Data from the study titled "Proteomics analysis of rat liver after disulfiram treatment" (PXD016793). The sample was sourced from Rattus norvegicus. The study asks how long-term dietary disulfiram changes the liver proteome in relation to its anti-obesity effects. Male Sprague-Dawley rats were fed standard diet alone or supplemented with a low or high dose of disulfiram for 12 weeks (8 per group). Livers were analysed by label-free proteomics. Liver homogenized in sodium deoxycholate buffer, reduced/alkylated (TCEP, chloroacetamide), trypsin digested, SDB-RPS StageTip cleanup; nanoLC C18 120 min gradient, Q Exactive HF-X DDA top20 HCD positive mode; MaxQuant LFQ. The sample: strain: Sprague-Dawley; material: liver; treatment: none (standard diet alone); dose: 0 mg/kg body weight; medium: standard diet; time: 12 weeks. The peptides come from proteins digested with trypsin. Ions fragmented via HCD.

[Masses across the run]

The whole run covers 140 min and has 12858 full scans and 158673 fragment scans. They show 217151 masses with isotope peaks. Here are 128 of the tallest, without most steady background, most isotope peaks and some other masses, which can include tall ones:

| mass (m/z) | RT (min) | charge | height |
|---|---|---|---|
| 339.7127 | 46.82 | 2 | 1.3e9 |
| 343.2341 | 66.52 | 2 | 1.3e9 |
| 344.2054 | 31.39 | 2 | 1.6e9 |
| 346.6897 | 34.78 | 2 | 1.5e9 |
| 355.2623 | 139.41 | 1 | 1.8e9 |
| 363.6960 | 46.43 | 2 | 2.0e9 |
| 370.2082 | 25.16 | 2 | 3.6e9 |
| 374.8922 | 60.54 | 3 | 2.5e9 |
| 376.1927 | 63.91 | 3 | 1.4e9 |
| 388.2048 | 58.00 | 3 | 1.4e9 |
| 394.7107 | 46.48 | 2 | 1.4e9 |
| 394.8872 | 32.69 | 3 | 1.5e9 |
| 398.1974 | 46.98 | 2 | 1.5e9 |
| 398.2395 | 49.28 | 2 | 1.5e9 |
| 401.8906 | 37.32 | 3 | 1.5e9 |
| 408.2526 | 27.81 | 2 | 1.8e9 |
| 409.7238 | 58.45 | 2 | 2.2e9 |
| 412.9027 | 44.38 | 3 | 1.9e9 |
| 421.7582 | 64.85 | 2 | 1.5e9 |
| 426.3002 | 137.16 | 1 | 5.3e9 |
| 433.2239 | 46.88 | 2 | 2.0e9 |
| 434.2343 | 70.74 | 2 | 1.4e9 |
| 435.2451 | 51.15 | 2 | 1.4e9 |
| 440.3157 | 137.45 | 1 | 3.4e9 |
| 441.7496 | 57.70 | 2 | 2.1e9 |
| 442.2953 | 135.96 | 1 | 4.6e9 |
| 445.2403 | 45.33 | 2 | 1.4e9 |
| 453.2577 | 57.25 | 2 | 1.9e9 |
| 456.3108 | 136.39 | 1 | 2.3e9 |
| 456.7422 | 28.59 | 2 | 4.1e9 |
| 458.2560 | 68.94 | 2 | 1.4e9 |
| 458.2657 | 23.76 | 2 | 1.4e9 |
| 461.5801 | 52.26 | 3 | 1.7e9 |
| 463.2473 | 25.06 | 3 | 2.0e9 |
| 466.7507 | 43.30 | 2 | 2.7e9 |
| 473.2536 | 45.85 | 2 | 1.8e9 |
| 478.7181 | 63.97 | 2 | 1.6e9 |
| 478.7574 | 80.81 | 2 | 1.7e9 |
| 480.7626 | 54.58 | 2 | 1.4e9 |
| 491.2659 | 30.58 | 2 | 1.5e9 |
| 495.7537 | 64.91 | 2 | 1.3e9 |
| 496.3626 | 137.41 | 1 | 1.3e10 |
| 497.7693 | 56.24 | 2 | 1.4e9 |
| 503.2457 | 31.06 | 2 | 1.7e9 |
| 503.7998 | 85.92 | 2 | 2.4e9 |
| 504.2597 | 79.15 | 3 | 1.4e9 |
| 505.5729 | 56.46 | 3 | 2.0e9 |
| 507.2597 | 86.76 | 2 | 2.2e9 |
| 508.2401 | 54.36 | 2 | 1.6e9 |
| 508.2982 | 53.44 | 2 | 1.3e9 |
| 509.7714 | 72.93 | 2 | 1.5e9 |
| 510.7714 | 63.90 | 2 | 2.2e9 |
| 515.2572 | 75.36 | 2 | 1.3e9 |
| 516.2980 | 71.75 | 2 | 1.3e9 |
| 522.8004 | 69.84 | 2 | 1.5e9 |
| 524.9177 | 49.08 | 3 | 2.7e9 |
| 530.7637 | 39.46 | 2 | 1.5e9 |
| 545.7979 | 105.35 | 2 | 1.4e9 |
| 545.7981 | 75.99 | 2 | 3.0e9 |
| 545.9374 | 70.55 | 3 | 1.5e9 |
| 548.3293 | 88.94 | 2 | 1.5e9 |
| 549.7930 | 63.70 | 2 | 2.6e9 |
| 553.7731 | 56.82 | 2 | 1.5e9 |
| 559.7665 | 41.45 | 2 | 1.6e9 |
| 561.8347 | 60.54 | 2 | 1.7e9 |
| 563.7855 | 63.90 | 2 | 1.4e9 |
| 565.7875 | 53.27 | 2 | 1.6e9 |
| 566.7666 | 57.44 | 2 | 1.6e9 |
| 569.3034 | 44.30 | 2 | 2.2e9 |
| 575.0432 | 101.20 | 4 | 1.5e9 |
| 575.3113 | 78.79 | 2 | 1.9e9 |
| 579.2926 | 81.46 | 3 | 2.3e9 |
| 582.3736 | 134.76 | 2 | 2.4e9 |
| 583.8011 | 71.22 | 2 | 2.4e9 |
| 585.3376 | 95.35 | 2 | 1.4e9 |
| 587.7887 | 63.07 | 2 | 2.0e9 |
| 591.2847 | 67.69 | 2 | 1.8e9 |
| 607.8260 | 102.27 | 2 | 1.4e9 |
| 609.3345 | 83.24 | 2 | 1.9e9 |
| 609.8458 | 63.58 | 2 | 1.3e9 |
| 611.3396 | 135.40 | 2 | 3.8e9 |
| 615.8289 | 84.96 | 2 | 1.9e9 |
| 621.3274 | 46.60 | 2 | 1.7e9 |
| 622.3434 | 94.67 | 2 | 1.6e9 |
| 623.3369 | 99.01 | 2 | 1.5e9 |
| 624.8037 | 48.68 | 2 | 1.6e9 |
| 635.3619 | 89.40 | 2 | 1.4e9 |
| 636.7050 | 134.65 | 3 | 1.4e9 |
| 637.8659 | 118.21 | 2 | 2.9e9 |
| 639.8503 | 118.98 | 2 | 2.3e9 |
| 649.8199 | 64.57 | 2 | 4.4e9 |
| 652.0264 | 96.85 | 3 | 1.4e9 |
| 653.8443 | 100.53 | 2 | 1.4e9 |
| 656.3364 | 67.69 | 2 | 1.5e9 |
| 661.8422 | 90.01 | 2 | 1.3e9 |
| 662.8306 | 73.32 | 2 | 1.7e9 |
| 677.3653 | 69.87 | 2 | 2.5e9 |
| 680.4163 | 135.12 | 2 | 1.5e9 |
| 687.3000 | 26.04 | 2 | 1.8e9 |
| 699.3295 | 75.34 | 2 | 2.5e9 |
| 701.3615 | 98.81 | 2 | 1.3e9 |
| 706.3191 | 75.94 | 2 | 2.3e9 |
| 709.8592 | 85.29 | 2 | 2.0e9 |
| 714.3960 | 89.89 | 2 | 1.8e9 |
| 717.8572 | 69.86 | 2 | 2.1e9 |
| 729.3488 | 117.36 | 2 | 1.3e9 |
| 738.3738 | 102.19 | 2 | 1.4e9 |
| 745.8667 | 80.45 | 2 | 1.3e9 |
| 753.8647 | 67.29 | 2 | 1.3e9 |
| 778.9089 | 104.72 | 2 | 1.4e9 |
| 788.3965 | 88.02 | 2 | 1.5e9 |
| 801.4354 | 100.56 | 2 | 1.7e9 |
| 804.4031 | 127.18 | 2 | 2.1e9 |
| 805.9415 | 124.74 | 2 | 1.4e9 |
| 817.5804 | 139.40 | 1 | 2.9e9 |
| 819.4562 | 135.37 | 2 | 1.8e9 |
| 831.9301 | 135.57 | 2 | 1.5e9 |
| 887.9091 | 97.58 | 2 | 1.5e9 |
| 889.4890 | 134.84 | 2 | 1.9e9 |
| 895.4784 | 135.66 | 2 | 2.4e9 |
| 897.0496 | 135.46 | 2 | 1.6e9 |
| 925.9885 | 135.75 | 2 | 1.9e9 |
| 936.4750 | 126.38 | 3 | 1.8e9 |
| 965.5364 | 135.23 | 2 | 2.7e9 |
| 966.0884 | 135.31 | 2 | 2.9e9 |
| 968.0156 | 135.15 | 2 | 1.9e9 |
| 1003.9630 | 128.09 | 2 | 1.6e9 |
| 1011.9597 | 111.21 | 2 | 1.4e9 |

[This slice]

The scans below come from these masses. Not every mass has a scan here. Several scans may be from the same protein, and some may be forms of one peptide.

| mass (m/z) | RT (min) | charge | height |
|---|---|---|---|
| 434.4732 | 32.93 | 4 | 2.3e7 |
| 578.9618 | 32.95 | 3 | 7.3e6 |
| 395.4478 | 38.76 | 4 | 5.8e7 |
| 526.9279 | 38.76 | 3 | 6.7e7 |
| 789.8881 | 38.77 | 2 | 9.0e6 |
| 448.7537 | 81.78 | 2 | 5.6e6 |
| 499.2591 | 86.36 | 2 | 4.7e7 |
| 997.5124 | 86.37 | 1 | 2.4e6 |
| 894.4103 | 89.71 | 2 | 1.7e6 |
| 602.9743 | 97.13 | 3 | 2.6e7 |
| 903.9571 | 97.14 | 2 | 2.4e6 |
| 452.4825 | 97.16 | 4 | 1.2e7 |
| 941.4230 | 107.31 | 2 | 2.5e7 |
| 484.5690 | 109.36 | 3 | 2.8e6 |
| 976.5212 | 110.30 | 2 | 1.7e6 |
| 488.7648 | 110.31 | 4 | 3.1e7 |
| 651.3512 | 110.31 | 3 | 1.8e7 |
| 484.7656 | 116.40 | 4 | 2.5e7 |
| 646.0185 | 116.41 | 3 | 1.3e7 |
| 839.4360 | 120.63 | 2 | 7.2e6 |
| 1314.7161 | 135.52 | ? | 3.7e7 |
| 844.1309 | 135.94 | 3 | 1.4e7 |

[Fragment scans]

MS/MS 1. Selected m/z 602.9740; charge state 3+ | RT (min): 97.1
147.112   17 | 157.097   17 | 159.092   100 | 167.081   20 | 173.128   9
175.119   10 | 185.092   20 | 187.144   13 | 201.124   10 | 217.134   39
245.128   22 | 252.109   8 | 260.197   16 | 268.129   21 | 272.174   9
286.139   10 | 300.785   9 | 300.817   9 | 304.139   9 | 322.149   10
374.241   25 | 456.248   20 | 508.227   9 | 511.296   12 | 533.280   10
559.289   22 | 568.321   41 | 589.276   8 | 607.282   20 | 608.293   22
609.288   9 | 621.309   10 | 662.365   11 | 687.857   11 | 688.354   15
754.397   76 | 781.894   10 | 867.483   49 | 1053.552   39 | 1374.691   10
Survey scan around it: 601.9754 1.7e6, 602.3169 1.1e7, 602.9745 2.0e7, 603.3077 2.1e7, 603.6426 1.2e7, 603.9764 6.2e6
Sequences that fit:
1. FPSTPSHWLWGHNLK (99%)
From: Cytochrome P450 4A2 (Cyp4a2, P20816)
Identified fragments: {"y1": 147.112, "int(PS-CO)": 157.097, "immonium W": 159.092, "int(PS-H2O)": 167.081, "int(PS)": 185.092, "a2": 217.134, "b2": 245.128, "int(HN)": 252.109, "y2": 260.197, "int(PST-H2O)": 268.129, "int(PST)": 286.139, "int(PSH-H2O)": 304.139, "int(PSH)": 322.149, "y3": 374.241, "int(PSHW)": 508.227, "y4": 511.296, "y5": 568.321, "int(PSTPSH)": 607.282, "int(PSHWL)": 621.309, "y11(2+)": 687.857, "y11(2+) iso1": 688.354, "y6": 754.397, "y13(2+)": 781.894, "y7": 867.483, "y8": 1053.552, "y11": 1374.691}

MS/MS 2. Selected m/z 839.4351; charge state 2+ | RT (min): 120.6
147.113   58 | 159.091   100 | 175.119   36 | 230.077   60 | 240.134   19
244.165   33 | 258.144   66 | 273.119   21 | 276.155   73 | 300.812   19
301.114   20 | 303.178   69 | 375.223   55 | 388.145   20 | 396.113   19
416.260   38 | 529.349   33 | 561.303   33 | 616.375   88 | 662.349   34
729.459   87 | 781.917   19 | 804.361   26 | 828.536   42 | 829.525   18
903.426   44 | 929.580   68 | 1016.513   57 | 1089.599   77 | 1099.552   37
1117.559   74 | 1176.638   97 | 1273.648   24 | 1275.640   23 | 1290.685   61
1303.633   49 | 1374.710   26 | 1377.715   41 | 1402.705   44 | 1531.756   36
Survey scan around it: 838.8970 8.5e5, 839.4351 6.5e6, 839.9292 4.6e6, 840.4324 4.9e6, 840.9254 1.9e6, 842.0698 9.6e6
Sequences that fit:
1. DREFQQVLTWVEK (99%)
From: Cytochrome P450 4A2 (Cyp4a2, P20816) (or a close relative)
Identified fragments: {"y1": 147.113, "immonium W": 159.091, "y2-H2O": 258.144, "y2": 276.155, "y3": 375.223, "y4": 561.303, "y5": 662.349, "y12(2+)": 781.917, "b6": 804.361, "b7": 903.426, "b8": 1016.513, "b9-H2O": 1099.552, "b9": 1117.559, "a10": 1275.640, "b10": 1303.633, "a11": 1374.710, "b11": 1402.705, "b12": 1531.756}

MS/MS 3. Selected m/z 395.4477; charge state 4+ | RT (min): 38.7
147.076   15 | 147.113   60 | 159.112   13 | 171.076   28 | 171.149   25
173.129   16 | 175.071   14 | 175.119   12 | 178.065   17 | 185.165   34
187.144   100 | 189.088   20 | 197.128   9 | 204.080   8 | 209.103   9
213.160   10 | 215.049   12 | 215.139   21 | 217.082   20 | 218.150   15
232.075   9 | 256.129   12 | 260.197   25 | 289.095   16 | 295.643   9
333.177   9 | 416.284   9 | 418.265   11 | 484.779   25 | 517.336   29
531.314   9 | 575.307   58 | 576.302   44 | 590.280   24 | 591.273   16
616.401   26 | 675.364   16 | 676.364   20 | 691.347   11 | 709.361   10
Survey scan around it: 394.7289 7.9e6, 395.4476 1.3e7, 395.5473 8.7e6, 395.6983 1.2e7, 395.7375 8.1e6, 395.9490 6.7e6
Sequences that fit:
1. AC(cam)QIAHEHTDGVIK (90%)
From: Cytochrome P450 4A2 (Cyp4a2, P20816) (or a close relative)
Identified fragments: {"y1": 147.113, "a2": 204.080, "b2": 232.075, "y2": 260.197, "y4": 416.284, "y5": 531.314}

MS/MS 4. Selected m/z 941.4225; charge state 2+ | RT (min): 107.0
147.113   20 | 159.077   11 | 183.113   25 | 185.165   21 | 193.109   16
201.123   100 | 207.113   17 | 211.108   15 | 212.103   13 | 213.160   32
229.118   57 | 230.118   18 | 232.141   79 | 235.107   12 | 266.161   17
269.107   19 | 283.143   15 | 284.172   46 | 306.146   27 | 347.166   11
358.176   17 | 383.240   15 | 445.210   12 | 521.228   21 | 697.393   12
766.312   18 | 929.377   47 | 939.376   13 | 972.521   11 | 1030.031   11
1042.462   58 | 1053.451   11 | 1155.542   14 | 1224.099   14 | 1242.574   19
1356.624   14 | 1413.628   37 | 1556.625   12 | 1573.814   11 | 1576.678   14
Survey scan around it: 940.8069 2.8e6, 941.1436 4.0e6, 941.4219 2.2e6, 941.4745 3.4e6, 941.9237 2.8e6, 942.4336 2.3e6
Sequences that fit:
1. SAFYGNSIIYNMSSDGR (99%)
From: Cytochrome P450 4A2 (Cyp4a2, P20816) (or a close relative)
Identified fragments: {"b2": 159.077, "y2": 232.141, "b3": 306.146, "y3": 347.166, "y5": 521.228, "y7": 766.312, "y8": 929.377, "y9": 1042.462, "y10": 1155.542, "y11": 1242.574, "y12": 1356.624, "y13": 1413.628, "y14": 1576.678}

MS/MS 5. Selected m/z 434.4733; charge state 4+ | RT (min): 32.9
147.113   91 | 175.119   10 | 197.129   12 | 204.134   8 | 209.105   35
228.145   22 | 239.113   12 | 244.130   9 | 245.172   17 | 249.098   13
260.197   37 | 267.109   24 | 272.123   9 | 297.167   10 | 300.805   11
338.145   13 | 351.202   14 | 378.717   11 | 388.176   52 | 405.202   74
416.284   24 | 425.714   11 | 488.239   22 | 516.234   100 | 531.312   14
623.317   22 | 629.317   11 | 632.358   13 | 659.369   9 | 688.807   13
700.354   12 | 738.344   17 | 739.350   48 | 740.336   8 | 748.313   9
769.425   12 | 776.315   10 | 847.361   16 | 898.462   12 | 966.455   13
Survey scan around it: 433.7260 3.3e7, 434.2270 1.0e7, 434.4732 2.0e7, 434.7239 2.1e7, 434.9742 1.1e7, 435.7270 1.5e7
Relative to scan 3, this peptide measures about 156.10 Da heavier. Recurring here: scan 3's y1, y2, y4 and y5. Shifted by that mass: scan 3's b2 to 388.176 (b3 here).
Sequences that fit:
1. RAC(cam)QIAHEHTDGVIK (99%)
From: Cytochrome P450 4A2 (Cyp4a2, P20816) (or a close relative)
Identified fragments: {"y1": 147.113, "int(AH)": 209.105, "b2": 228.145, "int(HT)": 239.113, "int(HE-H2O)": 249.098, "y2": 260.197, "int(HE)": 267.109, "int(DGV)": 272.123, "int(AHE)": 338.145, "b3": 388.176, "y4": 416.284, "a4": 488.239, "b4": 516.234, "y5": 531.312, "b5": 629.317, "y6": 632.358, "b12(2+)": 688.807, "b6": 700.354, "b13(2+)": 738.344, "y7": 769.425, "y8": 898.462, "b8": 966.455}

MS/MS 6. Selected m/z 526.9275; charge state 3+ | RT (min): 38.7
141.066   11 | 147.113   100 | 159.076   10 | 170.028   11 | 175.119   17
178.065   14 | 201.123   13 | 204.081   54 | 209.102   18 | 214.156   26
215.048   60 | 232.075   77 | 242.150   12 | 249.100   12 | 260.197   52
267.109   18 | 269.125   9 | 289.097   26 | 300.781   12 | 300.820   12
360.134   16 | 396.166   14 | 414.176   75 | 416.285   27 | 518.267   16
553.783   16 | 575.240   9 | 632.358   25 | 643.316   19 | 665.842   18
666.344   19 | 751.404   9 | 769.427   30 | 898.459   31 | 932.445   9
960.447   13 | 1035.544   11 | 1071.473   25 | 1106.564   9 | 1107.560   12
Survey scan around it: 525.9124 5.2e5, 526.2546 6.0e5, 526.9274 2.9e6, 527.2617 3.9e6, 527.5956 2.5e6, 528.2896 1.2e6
Same neutral mass as scan 3, at another charge and at about the same time. Recurring here: scan 3's b2, y1, y2 and y4.
Sequences that fit:
1. AC(cam)QIAHEHTDGVIK (99%)
From: Cytochrome P450 4A2 (Cyp4a2, P20816) (or a close relative)
Identified fragments: {"y1": 147.113, "a2": 204.081, "int(AH)": 209.102, "int(QI-CO)": 214.156, "b2": 232.075, "int(QI)": 242.150, "int(HE-H2O)": 249.100, "y2": 260.197, "int(HE)": 267.109, "int(C(cam)Q)": 289.097, "b3": 360.134, "y4": 416.285, "y9(2+)": 518.267, "y10(2+)": 553.783, "y6": 632.358, "y12-NH3(2+)": 665.842, "y12-NH3(2+) iso1": 666.344, "y7-H2O": 751.404, "y7": 769.427, "y8": 898.459, "y10": 1106.564, "y10 iso1": 1107.560}

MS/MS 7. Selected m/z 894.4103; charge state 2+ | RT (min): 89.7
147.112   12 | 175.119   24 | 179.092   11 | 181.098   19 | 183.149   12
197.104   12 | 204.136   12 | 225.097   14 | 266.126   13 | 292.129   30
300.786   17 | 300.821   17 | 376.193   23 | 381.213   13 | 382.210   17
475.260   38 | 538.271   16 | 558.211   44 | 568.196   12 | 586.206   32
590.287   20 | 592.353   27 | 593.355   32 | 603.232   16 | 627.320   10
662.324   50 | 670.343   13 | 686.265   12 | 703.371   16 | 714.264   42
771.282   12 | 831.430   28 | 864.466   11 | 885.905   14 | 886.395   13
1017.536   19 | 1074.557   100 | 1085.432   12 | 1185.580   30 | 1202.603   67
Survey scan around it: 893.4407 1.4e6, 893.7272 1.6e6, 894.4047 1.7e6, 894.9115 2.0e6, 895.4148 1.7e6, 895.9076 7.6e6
Sequences that fit:
1. C(pyrocam)AFSHQGSVQLDVNSR (70%)
From: Cytochrome P450 4A2 (Cyp4a2, P20816) (or a close relative), if the peptide is right
Identified fragments: {"y1": 175.119, "int(SH-CO)": 197.104, "int(SH)": 225.097, "int(HQ)": 266.126, "y3": 376.193, "y4": 475.260, "a5": 558.211, "b5-H2O": 568.196, "b5": 586.206, "y5": 590.287, "y12(2+)": 670.343, "a6": 686.265, "y6": 703.371, "b6": 714.264, "b7": 771.282, "y7": 831.430, "precursor-NH3(2+)": 885.905, "y9": 1017.536, "y10": 1074.557, "b10": 1085.432, "y11-NH3": 1185.580, "y11": 1202.603}

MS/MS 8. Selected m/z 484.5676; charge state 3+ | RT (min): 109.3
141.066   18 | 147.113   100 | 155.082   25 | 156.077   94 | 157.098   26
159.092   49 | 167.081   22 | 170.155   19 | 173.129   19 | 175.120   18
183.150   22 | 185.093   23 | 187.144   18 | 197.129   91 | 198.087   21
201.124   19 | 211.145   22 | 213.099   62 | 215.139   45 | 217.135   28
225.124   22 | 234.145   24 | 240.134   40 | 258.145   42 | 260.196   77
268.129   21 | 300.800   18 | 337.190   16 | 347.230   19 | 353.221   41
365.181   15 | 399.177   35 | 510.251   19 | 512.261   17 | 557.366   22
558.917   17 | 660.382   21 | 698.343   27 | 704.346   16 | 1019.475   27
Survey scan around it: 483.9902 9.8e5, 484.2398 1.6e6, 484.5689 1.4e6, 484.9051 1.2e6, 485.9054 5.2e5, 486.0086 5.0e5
Against scan 1, the neutral mass is about 355.22 Da lighter. Moved by the same mass: that scan's y4 to 156.077 (y1 here), y5 to 213.099 (y2 here), y6 to 399.177 (y3 here), y7 to 512.261 (y4 here), y8 to 698.343 (y5 here).
Sequences that fit:
1. FPSTPSHWLWGH (99%)
From: Cytochrome P450 4A2 (Cyp4a2, P20816) (or a close relative)
Identified fragments: {"y1": 156.077, "immonium W": 159.092, "y2": 213.099, "a2": 217.135, "y3": 399.177, "y8(2+)": 510.251, "y4": 512.261, "y5": 698.343, "y8": 1019.475}

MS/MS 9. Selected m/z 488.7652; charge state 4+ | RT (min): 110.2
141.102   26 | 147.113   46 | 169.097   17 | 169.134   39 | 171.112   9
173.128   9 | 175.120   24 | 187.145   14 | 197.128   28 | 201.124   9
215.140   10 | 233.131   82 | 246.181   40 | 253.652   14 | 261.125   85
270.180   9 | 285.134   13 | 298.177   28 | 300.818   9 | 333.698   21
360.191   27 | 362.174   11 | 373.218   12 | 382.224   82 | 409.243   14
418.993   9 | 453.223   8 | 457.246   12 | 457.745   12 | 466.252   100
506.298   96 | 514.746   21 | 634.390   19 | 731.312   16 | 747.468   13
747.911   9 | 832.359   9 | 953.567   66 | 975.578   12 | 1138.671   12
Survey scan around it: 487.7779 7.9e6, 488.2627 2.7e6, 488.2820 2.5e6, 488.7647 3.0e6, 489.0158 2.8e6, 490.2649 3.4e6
Sequences that fit:
1. M(ox)LTPAFHYDILKPYVK (99%)
From: Cytochrome P450 4A2 (Cyp4a2, P20816) (or a close relative)
Identified fragments: {"int(PA-CO)": 141.102, "y1": 147.113, "int(PA)": 169.097, "int(LT-CO)": 187.145, "b2-CH4SO": 197.128, "int(LT)": 215.140, "a2": 233.131, "y2": 246.181, "y4(2+)": 253.652, "b2": 261.125, "int(FH)": 285.134, "b3-CH4SO": 298.177, "int(PYV)": 360.191, "b3": 362.174, "y3": 409.243, "int(PAFH)": 453.223, "y4": 506.298, "y5": 634.390, "int(PAFHYD)": 731.312, "y6": 747.468, "y8": 975.578}

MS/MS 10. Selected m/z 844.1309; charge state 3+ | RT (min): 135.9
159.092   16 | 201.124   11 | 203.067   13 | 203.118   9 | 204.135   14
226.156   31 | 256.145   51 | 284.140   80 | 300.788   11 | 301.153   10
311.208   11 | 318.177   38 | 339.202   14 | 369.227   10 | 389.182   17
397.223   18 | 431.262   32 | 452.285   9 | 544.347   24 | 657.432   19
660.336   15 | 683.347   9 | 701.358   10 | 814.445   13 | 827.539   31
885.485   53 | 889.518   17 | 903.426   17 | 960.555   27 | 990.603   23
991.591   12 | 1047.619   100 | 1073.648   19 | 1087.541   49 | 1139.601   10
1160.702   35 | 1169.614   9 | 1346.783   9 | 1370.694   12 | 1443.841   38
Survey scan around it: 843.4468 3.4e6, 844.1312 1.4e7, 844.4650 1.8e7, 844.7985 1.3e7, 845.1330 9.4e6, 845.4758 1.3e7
Sequences that fit:
1. SDPKPYQSLAPWIGYGLLLLNGK (99%)
From: Cytochrome P450 4A2 (Cyp4a2, P20816)
Identified fragments: {"immonium W": 159.092, "int(SL)": 201.124, "b2": 203.067, "y2": 204.135, "int(PK)": 226.156, "int(PW-CO)": 256.145, "int(PW)": 284.140, "y3-NH3": 301.153, "y3": 318.177, "int(PYQ)": 389.182, "int(PWI)": 397.223, "y4": 431.262, "y5": 544.347, "y6": 657.432, "int(PYQSLA)": 660.336, "y8": 827.539, "b8": 903.426, "y9": 990.603, "y10": 1047.619, "b10": 1087.541, "y11": 1160.702, "y12": 1346.783, "y13": 1443.841}

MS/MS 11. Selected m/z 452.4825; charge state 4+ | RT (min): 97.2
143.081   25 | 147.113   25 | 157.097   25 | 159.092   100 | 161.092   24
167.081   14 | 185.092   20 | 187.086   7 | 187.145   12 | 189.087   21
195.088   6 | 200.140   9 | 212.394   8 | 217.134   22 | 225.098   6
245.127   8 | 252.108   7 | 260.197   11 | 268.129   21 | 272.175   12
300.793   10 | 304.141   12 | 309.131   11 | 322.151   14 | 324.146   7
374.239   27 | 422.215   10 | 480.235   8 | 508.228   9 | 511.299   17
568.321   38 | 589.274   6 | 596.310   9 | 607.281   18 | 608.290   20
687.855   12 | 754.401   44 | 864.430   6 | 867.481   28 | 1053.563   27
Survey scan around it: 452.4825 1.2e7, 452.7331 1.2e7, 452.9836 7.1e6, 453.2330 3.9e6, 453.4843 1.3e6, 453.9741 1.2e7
Same neutral mass as scan 1, at another charge and at about the same time. The peaks in common include that scan's y2, y3, y4, y5, y6, y7, y8 and y11(2+).
Sequences that fit:
1. FPSTPSHWLWGHNLK (99%)
From: Cytochrome P450 4A2 (Cyp4a2, P20816)
Identified fragments: {"y1": 147.113, "int(PS-CO)": 157.097, "immonium W": 159.092, "int(ST-CO)": 161.092, "int(PS-H2O)": 167.081, "int(PS)": 185.092, "int(ST)": 189.087, "int(GH)": 195.088, "a2": 217.134, "int(SH)": 225.098, "b2": 245.127, "int(HN)": 252.108, "y2": 260.197, "int(PSH-H2O)": 304.141, "int(GHN)": 309.131, "int(PSH)": 322.151, "int(HW)": 324.146, "y3": 374.239, "int(GHNL)": 422.215, "int(PSHW)": 508.228, "y4": 511.299, "y5": 568.321, "int(PSTPSH)": 607.281, "y11(2+)": 687.855, "y6": 754.401, "y7": 867.481, "y8": 1053.563}

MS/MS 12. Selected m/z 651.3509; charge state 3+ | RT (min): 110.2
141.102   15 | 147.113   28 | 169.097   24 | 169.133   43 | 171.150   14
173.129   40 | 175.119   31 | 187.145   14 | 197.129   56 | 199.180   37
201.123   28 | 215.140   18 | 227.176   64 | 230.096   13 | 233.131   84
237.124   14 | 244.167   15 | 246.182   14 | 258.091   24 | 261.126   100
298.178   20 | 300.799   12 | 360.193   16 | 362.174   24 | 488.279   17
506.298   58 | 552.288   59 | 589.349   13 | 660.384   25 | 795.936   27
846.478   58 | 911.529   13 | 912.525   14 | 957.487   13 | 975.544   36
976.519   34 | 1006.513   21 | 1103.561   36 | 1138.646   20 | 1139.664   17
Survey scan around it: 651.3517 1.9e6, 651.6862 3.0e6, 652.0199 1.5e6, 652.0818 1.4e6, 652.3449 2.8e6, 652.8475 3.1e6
Same neutral mass as scan 9, in a different charge state and at about the same time. The peaks in common include scan 9's b2, b3, y1, y2 and y4.
Sequences that fit:
1. M(ox)LTPAFHYDILKPYVK (90%)
From: Cytochrome P450 4A2 (Cyp4a2, P20816) (or a close relative)
Identified fragments: {"y1": 147.113, "b2-CH4SO": 197.129, "a2": 233.131, "y2": 246.182, "b2": 261.126, "b3-CH4SO": 298.178, "int(PYV)": 360.193, "b3": 362.174, "y4": 506.298, "y13(2+)": 795.936, "precursor(2+)": 976.519, "y9": 1138.646}

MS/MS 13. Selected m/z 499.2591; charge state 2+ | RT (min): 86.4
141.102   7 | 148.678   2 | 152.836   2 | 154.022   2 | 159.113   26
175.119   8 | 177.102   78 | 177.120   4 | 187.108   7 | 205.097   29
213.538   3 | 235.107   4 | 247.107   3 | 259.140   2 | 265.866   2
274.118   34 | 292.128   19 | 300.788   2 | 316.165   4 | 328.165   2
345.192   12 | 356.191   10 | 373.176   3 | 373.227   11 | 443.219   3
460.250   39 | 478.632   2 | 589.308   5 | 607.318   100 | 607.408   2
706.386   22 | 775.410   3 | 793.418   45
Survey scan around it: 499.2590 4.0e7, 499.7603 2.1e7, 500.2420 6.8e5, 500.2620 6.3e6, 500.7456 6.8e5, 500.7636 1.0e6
Sequences that fit:
1. GFSVFSPTR (99%)
From: Cytochrome P450 4A2 (Cyp4a2, P20816)
Identified fragments: {"int(SV-CO)": 159.113, "y1": 175.119, "a2": 177.102, "int(SV)": 187.108, "b2": 205.097, "int(FS)": 235.107, "y2-NH3": 259.140, "b3-H2O": 274.118, "b3": 292.128, "y3-NH3": 356.191, "y4-NH3": 443.219, "y4": 460.250, "y5-H2O": 589.308, "y5": 607.318, "y6": 706.386, "y7-H2O": 775.410, "y7": 793.418}

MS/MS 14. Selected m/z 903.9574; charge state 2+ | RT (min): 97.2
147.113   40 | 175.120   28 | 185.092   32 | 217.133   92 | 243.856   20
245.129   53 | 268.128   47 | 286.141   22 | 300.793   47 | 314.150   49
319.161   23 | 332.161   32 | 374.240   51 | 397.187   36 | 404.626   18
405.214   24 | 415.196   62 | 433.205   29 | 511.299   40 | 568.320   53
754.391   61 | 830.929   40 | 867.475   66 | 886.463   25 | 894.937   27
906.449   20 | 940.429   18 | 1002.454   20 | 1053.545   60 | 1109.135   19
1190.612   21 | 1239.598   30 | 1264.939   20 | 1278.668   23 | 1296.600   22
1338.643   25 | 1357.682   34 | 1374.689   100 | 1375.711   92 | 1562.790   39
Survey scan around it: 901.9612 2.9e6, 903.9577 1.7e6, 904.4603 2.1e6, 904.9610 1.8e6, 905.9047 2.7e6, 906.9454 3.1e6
The same neutral mass as scan 1, at another charge and at about the same time. Shared peaks include scan 1's y1, y3, y4, y5, y6, y7, y8 and y11.
Sequences that fit:
1. FPSTPSHWLWGHNLK (99%)
From: Cytochrome P450 4A2 (Cyp4a2, P20816)
Identified fragments: {"y1": 147.113, "int(PS)": 185.092, "a2": 217.133, "b2": 245.129, "int(PST-H2O)": 268.128, "int(PST)": 286.141, "b3-H2O": 314.150, "b3": 332.161, "y3": 374.240, "a4": 405.214, "b4-H2O": 415.196, "b4": 433.205, "y4": 511.299, "y5": 568.320, "y6": 754.391, "y7": 867.475, "precursor-H2O(2+)": 894.937, "b8": 940.429, "y8": 1053.545, "y9": 1190.612, "b10": 1239.598, "b11": 1296.600, "y11-NH3": 1357.682, "y11": 1374.689, "y13": 1562.790}

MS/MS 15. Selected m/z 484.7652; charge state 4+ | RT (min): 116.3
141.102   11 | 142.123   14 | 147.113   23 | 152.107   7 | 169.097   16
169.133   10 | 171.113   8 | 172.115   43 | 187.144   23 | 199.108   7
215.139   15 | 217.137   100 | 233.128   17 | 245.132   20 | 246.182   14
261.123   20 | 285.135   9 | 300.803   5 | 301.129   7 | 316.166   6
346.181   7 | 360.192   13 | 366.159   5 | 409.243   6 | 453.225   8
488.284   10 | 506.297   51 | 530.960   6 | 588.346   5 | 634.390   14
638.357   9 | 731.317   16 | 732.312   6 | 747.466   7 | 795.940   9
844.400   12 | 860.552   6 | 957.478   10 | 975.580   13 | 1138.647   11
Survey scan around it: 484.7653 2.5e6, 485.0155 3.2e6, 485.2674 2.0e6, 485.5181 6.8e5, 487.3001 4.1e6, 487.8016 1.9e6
Compared with scan 12, this peptide measures about 16.00 Da lighter. The peaks in common include that scan's y1, y2, y4, y9 and y13(2+). Moved by the same mass: that scan's b2 to 245.132, b3 to 346.181.
Sequences that fit:
1. MLTPAFHYDILKPYVK (99%)
From: Cytochrome P450 4A2 (Cyp4a2, P20816) (or a close relative)
Identified fragments: {"int(PA-CO)": 141.102, "y1": 147.113, "int(PA)": 169.097, "int(TP-CO)": 171.113, "int(LT-CO)": 187.144, "int(TP)": 199.108, "int(LT)": 215.139, "a2": 217.137, "int(PY-CO)": 233.128, "b2": 245.132, "y2": 246.182, "int(PY)": 261.123, "int(FH)": 285.135, "int(HY)": 301.129, "int(PAF)": 316.166, "b3": 346.181, "int(PYV)": 360.192, "y3": 409.243, "int(PAFH)": 453.225, "y4-H2O": 488.284, "y4": 506.297, "y13(3+)": 530.960, "y5": 634.390, "y10(2+)": 638.357, "int(PAFHYD)": 731.317, "y13(2+)": 795.940, "y7": 860.552, "y8": 975.580, "y9": 1138.647}

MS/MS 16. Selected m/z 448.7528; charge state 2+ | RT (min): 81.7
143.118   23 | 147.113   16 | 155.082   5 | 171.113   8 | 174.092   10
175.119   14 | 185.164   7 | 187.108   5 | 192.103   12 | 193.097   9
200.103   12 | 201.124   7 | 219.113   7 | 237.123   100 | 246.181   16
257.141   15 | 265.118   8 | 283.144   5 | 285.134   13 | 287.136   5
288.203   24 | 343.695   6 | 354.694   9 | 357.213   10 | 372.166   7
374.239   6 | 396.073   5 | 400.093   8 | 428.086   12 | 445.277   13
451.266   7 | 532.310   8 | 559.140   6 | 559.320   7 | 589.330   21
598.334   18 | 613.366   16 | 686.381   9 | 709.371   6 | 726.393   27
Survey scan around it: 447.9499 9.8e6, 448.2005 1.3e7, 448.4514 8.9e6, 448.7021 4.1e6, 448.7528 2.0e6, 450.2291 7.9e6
Sequences that fit:
1. AVQFYLR (99%)
From: Cytochrome P450 4A2 (Cyp4a2, P20816) (or a close relative)
Identified fragments: {"a2": 143.118, "b2": 171.113, "y1": 175.119, "y2": 288.203, "y3": 451.266, "y4": 598.334, "y5-NH3": 709.371, "y5": 726.393}

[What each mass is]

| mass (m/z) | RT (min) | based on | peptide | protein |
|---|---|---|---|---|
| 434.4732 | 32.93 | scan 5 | RAC(cam)QIAHEHTDGVIK | Cyp4a2 (or a close relative) |
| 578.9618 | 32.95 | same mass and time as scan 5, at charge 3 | RAC(cam)QIAHEHTDGVIK | Cyp4a2 (or a close relative) |
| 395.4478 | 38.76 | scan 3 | AC(cam)QIAHEHTDGVIK | Cyp4a2 (or a close relative) |
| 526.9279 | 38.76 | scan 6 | AC(cam)QIAHEHTDGVIK | Cyp4a2 (or a close relative) |
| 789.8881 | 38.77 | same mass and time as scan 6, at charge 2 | AC(cam)QIAHEHTDGVIK | Cyp4a2 (or a close relative) |
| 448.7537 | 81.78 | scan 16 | AVQFYLR | Cyp4a2 (or a close relative) |
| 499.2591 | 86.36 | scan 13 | GFSVFSPTR | Cyp4a2 |
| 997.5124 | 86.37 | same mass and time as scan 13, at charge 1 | GFSVFSPTR | Cyp4a2 |
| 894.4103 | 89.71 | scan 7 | C(pyrocam)AFSHQGSVQLDVNSR (uncertain) | Cyp4a2 (or a close relative), if the peptide is right |
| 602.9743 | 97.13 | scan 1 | FPSTPSHWLWGHNLK | Cyp4a2 |
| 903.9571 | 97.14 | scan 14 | FPSTPSHWLWGHNLK | Cyp4a2 |
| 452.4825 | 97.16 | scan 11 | FPSTPSHWLWGHNLK | Cyp4a2 |
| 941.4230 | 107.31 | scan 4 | SAFYGNSIIYNMSSDGR | Cyp4a2 (or a close relative) |
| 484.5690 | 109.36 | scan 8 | FPSTPSHWLWGH | Cyp4a2 (or a close relative) |
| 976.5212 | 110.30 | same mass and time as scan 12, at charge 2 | M(ox)LTPAFHYDILKPYVK | Cyp4a2 (or a close relative) |
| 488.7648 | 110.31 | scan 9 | M(ox)LTPAFHYDILKPYVK | Cyp4a2 (or a close relative) |
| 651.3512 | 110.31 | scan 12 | M(ox)LTPAFHYDILKPYVK | Cyp4a2 (or a close relative) |
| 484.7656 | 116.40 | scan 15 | MLTPAFHYDILKPYVK | Cyp4a2 (or a close relative) |
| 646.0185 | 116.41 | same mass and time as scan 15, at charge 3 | MLTPAFHYDILKPYVK | Cyp4a2 (or a close relative) |
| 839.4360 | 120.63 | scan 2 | DREFQQVLTWVEK | Cyp4a2 (or a close relative) |
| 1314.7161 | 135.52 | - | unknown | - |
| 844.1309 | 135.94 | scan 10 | SDPKPYQSLAPWIGYGLLLLNGK | Cyp4a2 |

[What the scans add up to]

- Scans 1, 2, 3, 4, 5, 6, 8, 9, 10, 11, 12, 13, 14, 15 and 16: 10 peptides of Cytochrome P450 4A2 (Cyp4a2, P20816). These scans cover residues 2-10, 34-40, 51-78, 109-131, 139-154, 228-244 and 248-262 of its 504 residues. 7 of the peptides could also come from a close relative. Scan 7 may belong here too.